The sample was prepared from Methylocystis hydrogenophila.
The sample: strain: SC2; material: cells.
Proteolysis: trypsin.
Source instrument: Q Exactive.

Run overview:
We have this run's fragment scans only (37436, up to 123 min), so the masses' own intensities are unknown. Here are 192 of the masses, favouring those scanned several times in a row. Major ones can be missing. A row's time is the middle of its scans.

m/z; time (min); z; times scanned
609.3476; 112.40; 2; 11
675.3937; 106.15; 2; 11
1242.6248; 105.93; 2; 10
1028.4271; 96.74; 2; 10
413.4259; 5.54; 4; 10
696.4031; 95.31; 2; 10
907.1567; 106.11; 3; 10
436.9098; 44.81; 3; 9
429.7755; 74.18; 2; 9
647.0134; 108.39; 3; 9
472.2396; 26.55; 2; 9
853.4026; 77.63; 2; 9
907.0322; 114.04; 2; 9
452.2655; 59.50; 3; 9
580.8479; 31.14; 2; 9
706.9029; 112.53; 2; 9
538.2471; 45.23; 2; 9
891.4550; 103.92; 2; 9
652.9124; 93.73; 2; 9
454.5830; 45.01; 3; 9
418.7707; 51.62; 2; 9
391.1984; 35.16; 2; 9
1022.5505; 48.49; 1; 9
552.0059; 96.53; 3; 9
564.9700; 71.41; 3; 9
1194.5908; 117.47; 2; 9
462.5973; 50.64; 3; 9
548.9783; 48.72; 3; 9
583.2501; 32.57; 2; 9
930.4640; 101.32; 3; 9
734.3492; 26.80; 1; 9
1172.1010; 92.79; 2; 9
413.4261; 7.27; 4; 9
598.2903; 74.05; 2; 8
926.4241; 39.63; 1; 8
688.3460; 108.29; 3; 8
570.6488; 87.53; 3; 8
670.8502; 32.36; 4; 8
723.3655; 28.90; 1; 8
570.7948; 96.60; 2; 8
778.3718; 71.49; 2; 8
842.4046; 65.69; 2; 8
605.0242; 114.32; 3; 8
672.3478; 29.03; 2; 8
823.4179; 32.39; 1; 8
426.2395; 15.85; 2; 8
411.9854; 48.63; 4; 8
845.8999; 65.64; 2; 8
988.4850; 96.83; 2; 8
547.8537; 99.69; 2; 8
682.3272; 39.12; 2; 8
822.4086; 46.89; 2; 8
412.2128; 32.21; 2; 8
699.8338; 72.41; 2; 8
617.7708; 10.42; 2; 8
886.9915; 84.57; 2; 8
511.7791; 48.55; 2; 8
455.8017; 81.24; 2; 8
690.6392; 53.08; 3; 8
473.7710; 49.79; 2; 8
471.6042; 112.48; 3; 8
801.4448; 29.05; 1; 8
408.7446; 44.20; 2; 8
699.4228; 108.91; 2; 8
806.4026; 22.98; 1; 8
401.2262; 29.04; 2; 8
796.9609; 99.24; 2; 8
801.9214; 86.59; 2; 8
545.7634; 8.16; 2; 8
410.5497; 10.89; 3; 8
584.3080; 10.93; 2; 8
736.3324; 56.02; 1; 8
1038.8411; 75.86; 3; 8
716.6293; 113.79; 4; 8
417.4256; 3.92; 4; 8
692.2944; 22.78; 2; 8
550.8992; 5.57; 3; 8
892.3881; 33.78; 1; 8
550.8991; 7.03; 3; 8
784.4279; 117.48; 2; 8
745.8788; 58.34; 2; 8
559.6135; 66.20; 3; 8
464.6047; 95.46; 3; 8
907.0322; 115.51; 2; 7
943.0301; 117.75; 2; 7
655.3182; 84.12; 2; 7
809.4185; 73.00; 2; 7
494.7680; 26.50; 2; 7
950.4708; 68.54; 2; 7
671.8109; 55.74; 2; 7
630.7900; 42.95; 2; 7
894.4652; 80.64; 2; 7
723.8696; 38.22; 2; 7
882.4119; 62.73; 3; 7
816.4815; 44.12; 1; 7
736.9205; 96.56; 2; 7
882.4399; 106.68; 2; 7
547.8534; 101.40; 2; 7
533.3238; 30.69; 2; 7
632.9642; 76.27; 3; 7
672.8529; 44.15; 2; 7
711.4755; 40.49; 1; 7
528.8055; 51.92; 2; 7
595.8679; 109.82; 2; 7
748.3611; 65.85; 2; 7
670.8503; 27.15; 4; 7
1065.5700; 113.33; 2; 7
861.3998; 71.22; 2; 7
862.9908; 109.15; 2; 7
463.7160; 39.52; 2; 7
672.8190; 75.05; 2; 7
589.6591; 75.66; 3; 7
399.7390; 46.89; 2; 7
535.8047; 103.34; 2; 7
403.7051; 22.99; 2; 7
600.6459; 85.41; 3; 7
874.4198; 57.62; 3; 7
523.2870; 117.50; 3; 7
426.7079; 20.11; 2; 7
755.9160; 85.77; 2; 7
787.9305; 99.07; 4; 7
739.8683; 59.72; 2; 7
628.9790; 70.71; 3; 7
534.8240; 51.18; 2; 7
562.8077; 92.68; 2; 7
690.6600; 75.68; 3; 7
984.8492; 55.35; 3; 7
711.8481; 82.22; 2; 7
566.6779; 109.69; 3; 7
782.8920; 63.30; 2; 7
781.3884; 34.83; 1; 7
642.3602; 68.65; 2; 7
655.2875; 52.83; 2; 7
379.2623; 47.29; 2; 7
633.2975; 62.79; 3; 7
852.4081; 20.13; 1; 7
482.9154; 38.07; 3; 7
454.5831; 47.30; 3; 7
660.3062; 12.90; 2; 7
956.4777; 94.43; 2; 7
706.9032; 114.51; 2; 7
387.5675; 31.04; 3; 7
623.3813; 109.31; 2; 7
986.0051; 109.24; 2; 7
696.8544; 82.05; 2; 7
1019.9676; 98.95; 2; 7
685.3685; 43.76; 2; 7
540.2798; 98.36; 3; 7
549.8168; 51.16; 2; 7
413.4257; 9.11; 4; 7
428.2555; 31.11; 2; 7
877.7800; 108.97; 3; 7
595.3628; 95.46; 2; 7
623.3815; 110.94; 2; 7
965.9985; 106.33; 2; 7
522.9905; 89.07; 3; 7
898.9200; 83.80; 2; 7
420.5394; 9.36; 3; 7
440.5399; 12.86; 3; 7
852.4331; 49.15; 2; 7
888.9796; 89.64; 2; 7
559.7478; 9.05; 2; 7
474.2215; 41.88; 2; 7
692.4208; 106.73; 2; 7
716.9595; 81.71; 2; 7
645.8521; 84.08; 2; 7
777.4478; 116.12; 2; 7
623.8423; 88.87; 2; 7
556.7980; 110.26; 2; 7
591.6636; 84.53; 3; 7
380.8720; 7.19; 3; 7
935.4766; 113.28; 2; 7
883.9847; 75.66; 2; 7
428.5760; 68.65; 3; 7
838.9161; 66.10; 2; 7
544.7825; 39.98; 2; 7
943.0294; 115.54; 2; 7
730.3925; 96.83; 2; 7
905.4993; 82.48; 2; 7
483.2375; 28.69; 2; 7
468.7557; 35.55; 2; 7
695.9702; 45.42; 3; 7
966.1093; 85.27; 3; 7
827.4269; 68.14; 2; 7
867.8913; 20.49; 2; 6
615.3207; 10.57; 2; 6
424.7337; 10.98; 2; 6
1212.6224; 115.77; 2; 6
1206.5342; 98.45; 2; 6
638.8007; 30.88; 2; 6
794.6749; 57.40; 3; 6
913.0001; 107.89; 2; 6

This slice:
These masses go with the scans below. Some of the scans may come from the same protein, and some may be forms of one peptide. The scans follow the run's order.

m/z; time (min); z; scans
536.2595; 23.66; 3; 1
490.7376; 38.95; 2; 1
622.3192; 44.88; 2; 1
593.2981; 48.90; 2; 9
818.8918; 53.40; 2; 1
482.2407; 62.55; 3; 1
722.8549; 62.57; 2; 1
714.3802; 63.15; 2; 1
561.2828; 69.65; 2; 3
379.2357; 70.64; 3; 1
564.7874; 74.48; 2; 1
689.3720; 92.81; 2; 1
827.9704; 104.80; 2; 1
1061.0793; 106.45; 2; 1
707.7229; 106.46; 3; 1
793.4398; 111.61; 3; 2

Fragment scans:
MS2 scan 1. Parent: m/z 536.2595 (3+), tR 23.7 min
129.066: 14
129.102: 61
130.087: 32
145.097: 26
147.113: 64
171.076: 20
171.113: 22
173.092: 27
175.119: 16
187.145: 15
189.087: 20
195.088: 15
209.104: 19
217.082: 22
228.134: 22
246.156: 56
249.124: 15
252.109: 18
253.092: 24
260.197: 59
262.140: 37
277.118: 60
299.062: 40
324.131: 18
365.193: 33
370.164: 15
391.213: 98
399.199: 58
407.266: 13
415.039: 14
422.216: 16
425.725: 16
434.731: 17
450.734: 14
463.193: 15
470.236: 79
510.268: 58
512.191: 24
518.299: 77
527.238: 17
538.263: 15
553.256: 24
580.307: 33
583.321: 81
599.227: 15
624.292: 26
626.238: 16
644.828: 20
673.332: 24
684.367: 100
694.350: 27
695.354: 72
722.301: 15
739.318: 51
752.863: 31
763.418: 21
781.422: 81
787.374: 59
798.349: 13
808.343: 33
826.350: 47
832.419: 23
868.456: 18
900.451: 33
Peak annotations:
y1-H2O	129.102
y1-NH3	130.087
y1	147.113
b2	228.134
y2	262.140
int AHD	324.131
b3	365.193
y7++	391.213
y3	399.199
b4	422.216
y4	470.236
b5	553.256
y5	583.321
y6	684.367
y7-H2O	763.418
y7	781.422
b8-H2O	808.343
b8	826.350
Top candidate: INHGMSDAPTLAHDK
Certainty: 0.99
Could also be: n/a
Source protein: Tetratricopeptide repeat protein (F7D13_05225, A0ABX6ENP2, Methylocystis rosea)

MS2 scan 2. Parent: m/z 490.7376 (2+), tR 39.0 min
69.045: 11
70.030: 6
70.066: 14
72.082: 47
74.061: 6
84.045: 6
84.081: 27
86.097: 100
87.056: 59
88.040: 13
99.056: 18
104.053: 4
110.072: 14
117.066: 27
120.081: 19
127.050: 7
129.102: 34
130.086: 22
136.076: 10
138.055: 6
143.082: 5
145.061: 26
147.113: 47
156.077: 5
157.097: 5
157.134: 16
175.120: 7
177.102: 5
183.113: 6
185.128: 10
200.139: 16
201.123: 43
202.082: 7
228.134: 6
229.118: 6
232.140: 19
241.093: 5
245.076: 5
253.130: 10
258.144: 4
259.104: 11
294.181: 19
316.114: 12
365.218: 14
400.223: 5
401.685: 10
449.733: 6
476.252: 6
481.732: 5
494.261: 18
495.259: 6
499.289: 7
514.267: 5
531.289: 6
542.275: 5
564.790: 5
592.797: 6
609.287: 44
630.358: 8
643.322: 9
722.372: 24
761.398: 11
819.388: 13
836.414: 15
Peak annotations:
imm E-H2O	84.045
imm K-NH3	84.081
imm L/I	86.097
imm N	87.056
imm D	88.040
a2	117.066
imm F	120.081
b2-H2O	127.050
y1-H2O	129.102
y1-NH3	130.086
b2	145.061
y1	147.113
int NL-CO	200.139
int LD-CO	201.123
int SN	202.082
int NL	228.134
int LD	229.118
b3-H2O	241.093
int DE	245.076
b3	259.104
y2	294.181
int DEA	316.114
y3	365.218
y4-H2O	476.252
prec-H2O++	481.732
y4	494.261
y5	609.287
y6	722.372
y7-NH3	819.388
y7	836.414
Top candidate: GSNLDEAFK
Certainty: 0.99
Could also be: n/a
Source protein: Tetratricopeptide repeat protein (F7D13_05225, A0ABX6ENP2, Methylocystis rosea)

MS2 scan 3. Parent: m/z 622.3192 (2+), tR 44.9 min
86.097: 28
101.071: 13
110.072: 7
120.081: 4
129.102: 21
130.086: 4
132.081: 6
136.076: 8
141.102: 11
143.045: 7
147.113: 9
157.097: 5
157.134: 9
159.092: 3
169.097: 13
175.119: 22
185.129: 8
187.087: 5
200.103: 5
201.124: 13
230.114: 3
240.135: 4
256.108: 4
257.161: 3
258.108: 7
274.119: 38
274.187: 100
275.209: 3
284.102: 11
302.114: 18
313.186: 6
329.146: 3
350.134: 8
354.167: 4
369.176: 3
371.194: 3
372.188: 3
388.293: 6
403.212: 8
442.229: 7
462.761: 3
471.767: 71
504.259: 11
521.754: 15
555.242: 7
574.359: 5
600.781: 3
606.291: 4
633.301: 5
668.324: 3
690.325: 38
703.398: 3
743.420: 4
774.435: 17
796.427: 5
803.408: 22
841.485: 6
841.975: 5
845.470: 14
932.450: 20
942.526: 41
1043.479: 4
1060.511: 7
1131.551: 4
Peak annotations:
imm L/I	86.097
y1-H2O	129.102
y1-NH3	130.086
y1	147.113
imm W	159.092
int PAA	240.135
a2	274.119
y2	275.209
b2-H2O	284.102
b2	302.114
int PAAE	369.176
y3	388.293
y9-H2O++	462.761
y9++	471.767
int PAAEAD	555.242
y5	574.359
y6	703.398
y7	774.435
y8	845.470
y9	942.526
Top candidate: DWPAAEADLKK
Certainty: 0.99
Could also be: n/a
Source protein: Tetratricopeptide repeat protein (F7D13_05225, A0ABX6ENP2, Methylocystis rosea)

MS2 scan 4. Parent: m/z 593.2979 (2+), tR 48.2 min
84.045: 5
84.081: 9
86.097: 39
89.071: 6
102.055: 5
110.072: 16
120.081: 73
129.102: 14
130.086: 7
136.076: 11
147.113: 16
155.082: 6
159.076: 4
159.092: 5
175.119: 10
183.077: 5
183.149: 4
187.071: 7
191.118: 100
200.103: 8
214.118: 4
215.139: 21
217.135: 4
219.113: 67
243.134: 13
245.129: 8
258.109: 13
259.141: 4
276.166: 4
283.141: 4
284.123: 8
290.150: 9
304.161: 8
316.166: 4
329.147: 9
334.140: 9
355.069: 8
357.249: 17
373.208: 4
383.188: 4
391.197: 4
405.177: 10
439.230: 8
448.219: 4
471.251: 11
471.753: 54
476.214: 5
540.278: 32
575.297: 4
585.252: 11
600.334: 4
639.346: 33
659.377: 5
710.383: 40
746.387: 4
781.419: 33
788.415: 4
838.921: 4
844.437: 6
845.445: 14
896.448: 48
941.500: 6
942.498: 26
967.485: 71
Peak annotations:
imm F	120.081
imm Y	136.076
int AD-CO	159.076
y1	175.119
int AD	187.071
a2	191.118
b2	219.113
int ADA	258.109
y2-NH3	259.141
y2	276.166
b3	290.150
int ADAA	329.147
int FAD	334.140
b4	405.177
y3	439.230
a5	448.219
b5	476.214
y4	540.278
y5	639.346
y6	710.383
y7	781.419
y8	896.448
y9	967.485
Top candidate: AFADAAVTYTR
Certainty: 0.99
Could also be: n/a
Source protein: Tetratricopeptide repeat protein (F7D13_05225, A0ABX6ENP2, Methylocystis rosea)

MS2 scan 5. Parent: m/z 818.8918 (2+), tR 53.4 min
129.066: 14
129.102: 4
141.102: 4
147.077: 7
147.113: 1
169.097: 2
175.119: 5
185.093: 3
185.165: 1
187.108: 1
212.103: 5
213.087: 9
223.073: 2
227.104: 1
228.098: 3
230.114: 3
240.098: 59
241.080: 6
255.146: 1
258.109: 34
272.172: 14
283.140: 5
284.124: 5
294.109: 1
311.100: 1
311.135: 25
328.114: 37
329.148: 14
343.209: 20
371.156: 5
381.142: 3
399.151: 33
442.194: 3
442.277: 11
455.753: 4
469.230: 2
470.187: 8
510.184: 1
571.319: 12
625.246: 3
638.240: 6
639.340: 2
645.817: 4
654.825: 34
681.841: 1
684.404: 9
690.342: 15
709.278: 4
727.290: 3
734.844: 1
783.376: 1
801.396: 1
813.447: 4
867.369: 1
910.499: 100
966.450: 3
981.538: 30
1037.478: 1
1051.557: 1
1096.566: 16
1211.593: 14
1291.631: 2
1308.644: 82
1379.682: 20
Peak annotations: no ion series assigned
Top candidate: not identified

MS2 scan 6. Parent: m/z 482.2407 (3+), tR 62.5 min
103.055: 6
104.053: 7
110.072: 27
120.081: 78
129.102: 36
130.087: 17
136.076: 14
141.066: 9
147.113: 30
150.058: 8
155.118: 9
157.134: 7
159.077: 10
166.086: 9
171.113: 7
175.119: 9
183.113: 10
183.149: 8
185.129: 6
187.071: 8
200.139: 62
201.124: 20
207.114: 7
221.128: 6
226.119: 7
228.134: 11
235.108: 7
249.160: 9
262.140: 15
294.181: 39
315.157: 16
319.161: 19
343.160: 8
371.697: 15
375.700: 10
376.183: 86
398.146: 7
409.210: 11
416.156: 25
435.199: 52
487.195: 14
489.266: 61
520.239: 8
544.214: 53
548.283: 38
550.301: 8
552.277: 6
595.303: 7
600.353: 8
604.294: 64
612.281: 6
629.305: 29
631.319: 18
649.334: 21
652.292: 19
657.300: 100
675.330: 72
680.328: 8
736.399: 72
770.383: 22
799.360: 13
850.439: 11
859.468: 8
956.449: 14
Peak annotations:
imm H	110.072
y1-H2O	129.102
y1-NH3	130.087
imm Y	136.076
y1	147.113
int IA-CO	157.134
int AD-CO	159.077
int GL	171.113
int IA	185.129
int AD	187.071
int LGG	228.134
y2	262.140
y3	319.161
int DLGG	343.160
y4	376.183
b3-H2O	398.146
b3	416.156
b4	487.195
y5	489.266
b5	544.214
y6	604.294
a6	629.305
b6	657.300
y7	675.330
b7	770.383
b9	956.449
Top candidate: DYHAGLIADLGGDK
Certainty: 0.99
Could also be: n/a
Source protein: Tetratricopeptide repeat protein (F7D13_05225, A0ABX6ENP2, Methylocystis rosea)

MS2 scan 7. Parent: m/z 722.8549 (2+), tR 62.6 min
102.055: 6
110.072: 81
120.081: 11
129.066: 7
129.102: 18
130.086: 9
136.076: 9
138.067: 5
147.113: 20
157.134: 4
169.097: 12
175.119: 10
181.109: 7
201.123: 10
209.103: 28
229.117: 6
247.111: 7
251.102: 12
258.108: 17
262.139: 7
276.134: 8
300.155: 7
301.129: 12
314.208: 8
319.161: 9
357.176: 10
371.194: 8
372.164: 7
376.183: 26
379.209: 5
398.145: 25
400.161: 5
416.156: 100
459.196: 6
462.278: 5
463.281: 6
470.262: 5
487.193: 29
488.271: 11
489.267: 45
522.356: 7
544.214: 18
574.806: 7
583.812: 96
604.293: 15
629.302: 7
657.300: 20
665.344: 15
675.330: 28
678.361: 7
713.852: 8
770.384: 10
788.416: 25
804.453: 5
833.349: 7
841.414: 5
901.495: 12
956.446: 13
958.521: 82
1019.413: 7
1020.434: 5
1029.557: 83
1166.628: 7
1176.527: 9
Same neutral mass as scan 6, in a different charge state and at about the same time. The peaks in common include scan 6's b9, y1, y2, y3, y4, y5, y6 and y7.
Peak annotations:
imm H	110.072
int AG	129.066
y1-H2O	129.102
y1-NH3	130.086
imm Y	136.076
y1	147.113
int HA-CO	181.109
int DL-CO	201.123
int HA	209.103
int DL	229.117
a2	251.102
y2	262.139
int IAD	300.155
int YH	301.129
y3	319.161
int ADLG	357.176
int YHA	372.164
y4	376.183
int HAGL	379.209
b3-H2O	398.145
b3	416.156
a4	459.196
b4	487.193
y5	489.267
b5	544.214
y12-H2O++	574.806
y12++	583.812
y6	604.293
a6	629.302
b6	657.300
y13++	665.344
y7	675.330
prec-H2O++	713.852
b7	770.384
y8	788.416
b8	841.414
y9	901.495
b9	956.446
y10	958.521
y11	1029.557
Top candidate: DYHAGLIADLGGDK
Certainty: 0.99
Could also be: n/a
Source protein: Tetratricopeptide repeat protein (F7D13_05225, A0ABX6ENP2, Methylocystis rosea)

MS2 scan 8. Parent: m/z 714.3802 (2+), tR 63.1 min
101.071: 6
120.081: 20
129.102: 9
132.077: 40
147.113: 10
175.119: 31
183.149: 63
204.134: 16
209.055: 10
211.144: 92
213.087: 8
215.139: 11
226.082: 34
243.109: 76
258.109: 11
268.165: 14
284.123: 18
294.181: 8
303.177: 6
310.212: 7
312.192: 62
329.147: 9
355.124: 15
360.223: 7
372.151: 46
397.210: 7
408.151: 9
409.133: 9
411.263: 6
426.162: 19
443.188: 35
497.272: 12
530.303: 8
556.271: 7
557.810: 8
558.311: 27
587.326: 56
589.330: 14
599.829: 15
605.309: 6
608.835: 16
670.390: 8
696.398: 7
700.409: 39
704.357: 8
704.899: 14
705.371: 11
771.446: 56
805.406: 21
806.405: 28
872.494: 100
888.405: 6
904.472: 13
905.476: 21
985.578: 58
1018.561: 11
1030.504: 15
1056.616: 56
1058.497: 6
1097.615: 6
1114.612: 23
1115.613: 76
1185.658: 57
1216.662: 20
Peak annotations:
imm Q	101.071
y1	175.119
int LT	215.139
b2-NH3	226.082
b2	243.109
int QE	258.109
y2	303.177
int QEA	329.147
b3-NH3	355.124
b3	372.151
b4-NH3	426.162
b4	443.188
y4	530.303
b5	556.271
y5	587.326
y6	700.409
prec-H2O++	705.371
y7	771.446
y8	872.494
y9	985.578
y10	1056.616
y11	1185.658
Top candidate: NQEALTALGNLQR
Certainty: 0.99
Could also be: n/a
Source protein: Tetratricopeptide repeat protein (F7D13_05225, A0ABX6ENP2, Methylocystis rosea)

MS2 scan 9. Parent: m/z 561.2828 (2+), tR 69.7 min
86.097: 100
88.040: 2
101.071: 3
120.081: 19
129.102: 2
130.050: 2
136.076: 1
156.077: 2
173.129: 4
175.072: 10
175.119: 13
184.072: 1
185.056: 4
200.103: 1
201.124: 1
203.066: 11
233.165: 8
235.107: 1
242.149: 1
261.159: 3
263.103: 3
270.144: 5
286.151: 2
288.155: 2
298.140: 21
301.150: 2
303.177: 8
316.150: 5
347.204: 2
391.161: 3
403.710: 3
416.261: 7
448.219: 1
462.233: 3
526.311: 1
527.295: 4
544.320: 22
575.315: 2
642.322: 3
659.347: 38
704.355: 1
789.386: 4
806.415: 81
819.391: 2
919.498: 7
Peak annotations:
imm L/I	86.097
a1	88.040
imm Q	101.071
imm F	120.081
int SL-CO	173.129
a2	175.072
y1	175.119
b2-H2O	185.056
int SL	201.124
b2	203.066
int LF-CO	233.165
int FD-CO	235.107
int QL	242.149
int LF	261.159
int FD	263.103
y2-NH3	286.151
a3	288.155
b3-H2O	298.140
y2	303.177
b3	316.150
int FDQ	391.161
y6++	403.710
y3	416.261
y4-H2O	526.311
y4-NH3	527.295
y4	544.320
y5-NH3	642.322
y5	659.347
y6-NH3	789.386
y6	806.415
b7	819.391
y7	919.498
Top candidate: DSLFDQLQR
Certainty: 0.99
Could also be: n/a
Source protein: Protein-export membrane protein SecG (LMG27198_05310, A0A9W6LQS2, Methylocystis echinoides)

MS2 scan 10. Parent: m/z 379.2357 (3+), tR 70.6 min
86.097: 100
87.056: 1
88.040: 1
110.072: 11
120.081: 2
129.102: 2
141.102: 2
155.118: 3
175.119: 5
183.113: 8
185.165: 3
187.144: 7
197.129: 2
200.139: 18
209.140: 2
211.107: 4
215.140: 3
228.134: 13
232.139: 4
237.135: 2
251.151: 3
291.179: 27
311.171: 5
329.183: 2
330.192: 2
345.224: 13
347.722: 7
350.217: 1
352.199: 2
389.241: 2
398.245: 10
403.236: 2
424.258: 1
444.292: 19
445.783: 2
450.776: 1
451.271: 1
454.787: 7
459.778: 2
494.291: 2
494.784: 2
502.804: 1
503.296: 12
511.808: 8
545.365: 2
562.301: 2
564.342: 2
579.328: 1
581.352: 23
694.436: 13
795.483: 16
Peak annotations:
imm L/I	86.097
imm N	87.056
imm H	110.072
y1	175.119
int LT-CO	187.144
int LT-H2O	197.129
a2	200.139
int HV-CO	209.140
b2-NH3	211.107
int LT	215.140
b2	228.134
y2	232.139
int HV	237.135
int LH	251.151
y5++	291.179
int NLT-H2O	311.171
int NLT	329.183
y3	345.224
y6++	347.722
int LHV	350.217
int TLH	352.199
y7-H2O++	389.241
y7++	398.245
b4-H2O	424.258
y4	444.292
y8-H2O++	445.783
y8++	454.787
y9-H2O++	502.804
y9-NH3++	503.296
y9++	511.808
y5	581.352
y6	694.436
y7	795.483
Top candidate: INLTLHVLGR
Certainty: 0.99
Could also be: n/a
Source protein: 4-diphosphocytidyl-2-C-methyl-D-erythritol kinase (ispE, A0ABX6EMW8, Methylocystis rosea)

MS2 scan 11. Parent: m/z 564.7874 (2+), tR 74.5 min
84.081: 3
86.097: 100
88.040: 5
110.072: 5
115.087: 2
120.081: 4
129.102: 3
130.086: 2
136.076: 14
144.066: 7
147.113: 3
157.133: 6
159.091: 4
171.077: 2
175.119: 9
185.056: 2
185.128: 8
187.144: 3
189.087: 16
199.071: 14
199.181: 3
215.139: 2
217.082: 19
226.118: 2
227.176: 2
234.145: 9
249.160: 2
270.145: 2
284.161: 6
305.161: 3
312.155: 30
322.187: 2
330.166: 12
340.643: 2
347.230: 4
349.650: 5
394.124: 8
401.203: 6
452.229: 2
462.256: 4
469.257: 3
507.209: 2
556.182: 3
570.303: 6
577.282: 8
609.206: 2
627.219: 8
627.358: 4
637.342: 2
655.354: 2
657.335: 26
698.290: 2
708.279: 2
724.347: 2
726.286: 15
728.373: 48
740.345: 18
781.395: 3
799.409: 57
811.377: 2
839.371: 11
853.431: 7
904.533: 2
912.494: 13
Peak annotations:
imm L/I	86.097
a1	88.040
imm F	120.081
int LA-CO	157.133
y1	175.119
int LA	185.128
int TL-CO	187.144
a2	189.087
b2-H2O	199.071
int TL	215.139
b2	217.082
y2-NH3	305.161
b3-H2O	312.155
y2	322.187
b3	330.166
b4	401.203
y3-NH3	452.229
y3	469.257
y4	570.303
y5	657.335
y6	728.373
y7-H2O	781.395
y7	799.409
y8	912.494
Top candidate: DTLAASTFFR
Certainty: 0.99
Could also be: n/a
Source protein: Tetratricopeptide repeat protein (F7D13_05225, A0ABX6ENP2, Methylocystis rosea)

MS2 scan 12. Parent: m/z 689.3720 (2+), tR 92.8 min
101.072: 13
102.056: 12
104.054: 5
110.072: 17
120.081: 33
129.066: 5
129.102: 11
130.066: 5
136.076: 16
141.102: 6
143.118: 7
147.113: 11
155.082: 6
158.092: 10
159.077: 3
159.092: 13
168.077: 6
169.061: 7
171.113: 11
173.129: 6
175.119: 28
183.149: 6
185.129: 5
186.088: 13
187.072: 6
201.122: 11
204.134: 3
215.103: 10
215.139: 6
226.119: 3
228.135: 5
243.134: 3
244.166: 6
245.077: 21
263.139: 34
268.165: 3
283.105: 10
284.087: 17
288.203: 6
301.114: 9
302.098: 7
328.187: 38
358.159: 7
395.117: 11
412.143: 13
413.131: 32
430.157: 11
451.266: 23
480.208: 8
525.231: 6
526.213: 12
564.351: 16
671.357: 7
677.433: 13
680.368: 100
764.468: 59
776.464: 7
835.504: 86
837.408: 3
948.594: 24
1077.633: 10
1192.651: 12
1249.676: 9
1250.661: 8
Peak annotations:
a1	101.072
imm E	102.056
imm Y	136.076
a2	158.092
int AS	159.077
b2-H2O	168.077
b2-NH3	169.061
int SL-CO	173.129
y1	175.119
int LA	185.129
b2	186.088
int SL	201.122
int EL-CO	215.139
int EL	243.134
int DE	245.077
b3-H2O	283.105
b3-NH3	284.087
y2	288.203
b3	301.114
int GDE	302.098
int DEL	358.159
b4-H2O	412.143
b4-NH3	413.131
b4	430.157
y3	451.266
b5-H2O	525.231
b5-NH3	526.213
y4	564.351
y5	677.433
prec-H2O++	680.368
y6	764.468
y7	835.504
y8	948.594
y9	1077.633
y10	1192.651
y11	1249.676
Top candidate: QGDELASLIYLR
Certainty: 0.99
Could also be: n/a
Source protein: Tetratricopeptide repeat protein (F7D13_05225, A0ABX6ENP2, Methylocystis rosea)

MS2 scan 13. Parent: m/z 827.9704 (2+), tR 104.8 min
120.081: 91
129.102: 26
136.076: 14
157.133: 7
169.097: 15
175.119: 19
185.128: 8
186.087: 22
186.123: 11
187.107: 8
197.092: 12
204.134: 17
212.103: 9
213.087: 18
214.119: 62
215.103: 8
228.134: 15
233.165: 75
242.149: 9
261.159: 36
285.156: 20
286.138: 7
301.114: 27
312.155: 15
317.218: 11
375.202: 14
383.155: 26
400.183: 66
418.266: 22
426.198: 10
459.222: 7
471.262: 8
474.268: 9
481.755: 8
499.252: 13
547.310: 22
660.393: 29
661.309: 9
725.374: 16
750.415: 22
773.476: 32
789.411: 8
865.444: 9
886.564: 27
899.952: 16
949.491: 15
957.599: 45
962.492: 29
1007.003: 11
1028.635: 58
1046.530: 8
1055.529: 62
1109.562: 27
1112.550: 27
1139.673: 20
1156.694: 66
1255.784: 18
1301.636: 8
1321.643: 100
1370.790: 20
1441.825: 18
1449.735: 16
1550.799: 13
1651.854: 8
Peak annotations:
y1-H2O	129.102
int AL-CO	157.133
int AL	185.128
int NA	186.087
a2	186.123
y2-NH3	187.107
b2-NH3	197.092
y2	204.134
b2	214.119
int DV	215.103
int VQ	228.134
b3	285.156
int ADV	286.138
int NAD	301.114
y3	317.218
b4-NH3	383.155
b4	400.183
y4	418.266
b5	499.252
y5	547.310
y6	660.393
y7	773.476
b9-NH3	865.444
y8	886.564
y9	957.599
y10	1028.635
y11-NH3	1139.673
y11	1156.694
y13	1370.790
y14	1441.825
Top candidate: VNADVQAALLLETLGK
Certainty: 0.60
Could also be: VNADVQAALILETIGK - 0.35
These differ only by I and L, which have the same mass.
Source protein: Tetratricopeptide repeat protein (F7D13_05225, A0ABX6ENP2, Methylocystis rosea)
Probable second peptide in the scan: FLNPDVFTTKPDFPDYLLADR/3 at m/z 828.75, with y1 175.119, b2 261.159, b3 375.202, y4 474.268, y6 750.415, y8 962.492, y9 1109.562, y11 1321.643, y12 1449.735

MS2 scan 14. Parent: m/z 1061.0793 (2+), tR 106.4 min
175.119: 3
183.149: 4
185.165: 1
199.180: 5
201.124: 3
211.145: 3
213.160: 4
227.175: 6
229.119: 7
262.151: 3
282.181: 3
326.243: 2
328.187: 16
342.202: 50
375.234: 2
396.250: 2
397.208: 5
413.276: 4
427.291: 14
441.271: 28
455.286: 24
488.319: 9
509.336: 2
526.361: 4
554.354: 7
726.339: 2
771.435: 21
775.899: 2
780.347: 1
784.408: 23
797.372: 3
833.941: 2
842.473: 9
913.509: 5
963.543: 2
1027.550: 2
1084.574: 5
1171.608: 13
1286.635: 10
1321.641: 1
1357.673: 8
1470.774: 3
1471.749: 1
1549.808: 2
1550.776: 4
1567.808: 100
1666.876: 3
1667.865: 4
Peak annotations:
y1	175.119
int PL-CO	183.149
int LV-CO	185.165
a2	199.180
int LS	201.124
int PL	211.145
int LV	213.160
b2	227.175
int ID	229.119
y2	262.151
int PLA	282.181
int DLV	328.187
b3	342.202
y3	375.234
int PLAD	397.208
a4	427.291
int IDLV	441.271
b4	455.286
y4	488.319
a5	526.361
b5	554.354
y7	771.435
y16-NH3++	775.899
y16++	784.408
y17++	833.941
y8	842.473
y9	913.509
y10	1027.550
y11	1084.574
y12	1171.608
y13	1286.635
y14	1357.673
y16-H2O	1549.808
y16-NH3	1550.776
y16	1567.808
y17	1666.876
y17 isotope	1667.865
Top candidate: IIDLVPLADSGNAAPADLLSR
Certainty: 0.99
Could also be: n/a
Source protein: Uncharacterized protein (F7D13_18175, A0ABX6ESN3, Methylocystis rosea)

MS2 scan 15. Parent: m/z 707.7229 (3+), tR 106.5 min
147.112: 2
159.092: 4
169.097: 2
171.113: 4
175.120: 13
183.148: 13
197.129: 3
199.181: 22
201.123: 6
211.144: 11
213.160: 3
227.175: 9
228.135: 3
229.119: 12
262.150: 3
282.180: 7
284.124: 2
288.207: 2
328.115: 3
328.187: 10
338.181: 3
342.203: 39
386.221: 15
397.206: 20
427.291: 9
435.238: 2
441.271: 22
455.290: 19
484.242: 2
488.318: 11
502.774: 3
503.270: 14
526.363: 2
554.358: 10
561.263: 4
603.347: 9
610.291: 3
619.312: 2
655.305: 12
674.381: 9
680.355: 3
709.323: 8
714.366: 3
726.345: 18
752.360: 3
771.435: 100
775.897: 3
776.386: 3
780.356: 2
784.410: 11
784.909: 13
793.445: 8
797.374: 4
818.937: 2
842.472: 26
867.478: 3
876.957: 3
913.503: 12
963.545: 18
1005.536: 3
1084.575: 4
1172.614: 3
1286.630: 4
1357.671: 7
The same neutral mass as scan 14, in a different charge state and at about the same time. Recurring here: that scan's y4, y7, y8, y9, y11, y13, y14 and y16++.
Peak annotations:
int AP	169.097
y1	175.120
int PL-CO	183.148
int VP	197.129
a2	199.181
int LS	201.123
int PL	211.144
int LV	213.160
b2	227.175
int ID	229.119
y2	262.150
int PLA	282.180
int PAD	284.124
int DLV	328.187
b3	342.203
y7++	386.221
int PLAD	397.206
a4	427.291
int IDLV	441.271
b4	455.290
int PLADS	484.242
y4	488.318
a5	526.363
b5	554.358
y5	603.347
y6	674.381
y7	771.435
y16-NH3++	775.897
y16++	784.410
y16++ isotope	784.909
y8	842.472
y9	913.503
y11	1084.575
y13	1286.630
y14	1357.671
Top candidate: IIDLVPLADSGNAAPADLLSR
Certainty: 0.99
Could also be: n/a
Source protein: Uncharacterized protein (F7D13_18175, A0ABX6ESN3, Methylocystis rosea)

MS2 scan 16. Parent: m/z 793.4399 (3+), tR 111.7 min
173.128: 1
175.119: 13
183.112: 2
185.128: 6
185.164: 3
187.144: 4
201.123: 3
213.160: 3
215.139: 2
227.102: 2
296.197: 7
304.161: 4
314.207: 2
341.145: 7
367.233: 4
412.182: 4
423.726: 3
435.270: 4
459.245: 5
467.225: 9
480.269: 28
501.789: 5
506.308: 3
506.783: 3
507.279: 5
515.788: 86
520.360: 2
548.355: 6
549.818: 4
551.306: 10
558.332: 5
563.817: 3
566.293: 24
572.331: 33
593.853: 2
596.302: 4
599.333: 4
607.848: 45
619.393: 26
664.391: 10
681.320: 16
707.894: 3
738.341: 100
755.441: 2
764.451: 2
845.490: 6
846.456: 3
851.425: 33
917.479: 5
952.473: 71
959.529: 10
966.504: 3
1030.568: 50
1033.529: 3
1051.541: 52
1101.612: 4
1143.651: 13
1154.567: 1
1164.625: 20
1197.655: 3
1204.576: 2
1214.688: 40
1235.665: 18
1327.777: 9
Peak annotations:
int VT-CO	173.128
y1	175.119
int VT-H2O	183.112
b2	185.128
int IV-CO	185.164
int TL-CO	187.144
int VT	201.123
int IV	213.160
int TL	215.139
int PE	227.102
int IVT-H2O	296.197
y2	304.161
int IVT	314.207
int PEN	341.145
int APEN	412.182
b4	435.270
y3	467.225
b9++	480.269
b10-H2O++	506.783
b10-NH3++	507.279
b10++	515.788
a5	520.360
b5	548.355
b11-NH3++	563.817
y4	566.293
b11++	572.331
int PENALA	596.302
b12-NH3++	599.333
b12++	607.848
b6	619.393
b13++	664.391
y5	681.320
y6	738.341
b15-H2O++	755.441
b15++	764.451
b8	845.490
y7	851.425
y8	952.473
b9	959.529
b10	1030.568
y9-H2O	1033.529
y9	1051.541
b11	1143.651
y10	1164.625
b12-NH3	1197.655
b12	1214.688
y11	1235.665
b13	1327.777
Top candidate: LALHLAPENALAIVTLGDVYER
Certainty: 0.99
Could also be: n/a
Source protein: Tetratricopeptide repeat protein (F7D13_05225, A0ABX6ENP2, Methylocystis rosea)

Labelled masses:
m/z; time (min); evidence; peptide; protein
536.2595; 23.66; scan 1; INHGMSDAPTLAHDK; Tetratricopeptide repeat protein (A0ABX6ENP2)
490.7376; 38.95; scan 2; GSNLDEAFK; Tetratricopeptide repeat protein (A0ABX6ENP2)
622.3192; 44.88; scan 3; DWPAAEADLKK; Tetratricopeptide repeat protein (A0ABX6ENP2)
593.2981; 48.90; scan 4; AFADAAVTYTR; Tetratricopeptide repeat protein (A0ABX6ENP2)
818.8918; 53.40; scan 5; not assigned; -
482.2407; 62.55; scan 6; DYHAGLIADLGGDK; Tetratricopeptide repeat protein (A0ABX6ENP2)
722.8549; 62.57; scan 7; DYHAGLIADLGGDK; Tetratricopeptide repeat protein (A0ABX6ENP2)
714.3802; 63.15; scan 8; NQEALTALGNLQR; Tetratricopeptide repeat protein (A0ABX6ENP2)
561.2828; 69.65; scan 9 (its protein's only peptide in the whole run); DSLFDQLQR; Protein-export membrane protein SecG (A0A9W6LQS2) (rests on one peptide)
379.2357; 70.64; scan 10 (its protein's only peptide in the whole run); INLTLHVLGR; ispE (rests on one peptide)
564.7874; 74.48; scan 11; DTLAASTFFR; Tetratricopeptide repeat protein (A0ABX6ENP2)
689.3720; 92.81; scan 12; QGDELASLIYLR; Tetratricopeptide repeat protein (A0ABX6ENP2)
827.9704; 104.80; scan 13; VNADVQAALLLETLGK (I or L uncertain); Tetratricopeptide repeat protein (A0ABX6ENP2)
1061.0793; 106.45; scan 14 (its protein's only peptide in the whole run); IIDLVPLADSGNAAPADLLSR; Uncharacterized protein (A0ABX6ESN3) (rests on one peptide)
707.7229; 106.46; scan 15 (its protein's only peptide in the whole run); IIDLVPLADSGNAAPADLLSR; Uncharacterized protein (A0ABX6ESN3) (rests on one peptide)
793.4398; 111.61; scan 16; LALHLAPENALAIVTLGDVYER; Tetratricopeptide repeat protein (A0ABX6ENP2)

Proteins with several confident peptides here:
- Scans 1, 2, 3, 4, 6, 7, 8, 11, 12, 13 and 16: 10 peptides of Tetratricopeptide repeat protein (F7D13_05225, A0ABX6ENP2, Methylocystis rosea). These scans cover residues 49-58, 172-185, 277-310, 332-347, 365-377, 381-391, 419-429, 452-460 and 550-564 of its 570 residues.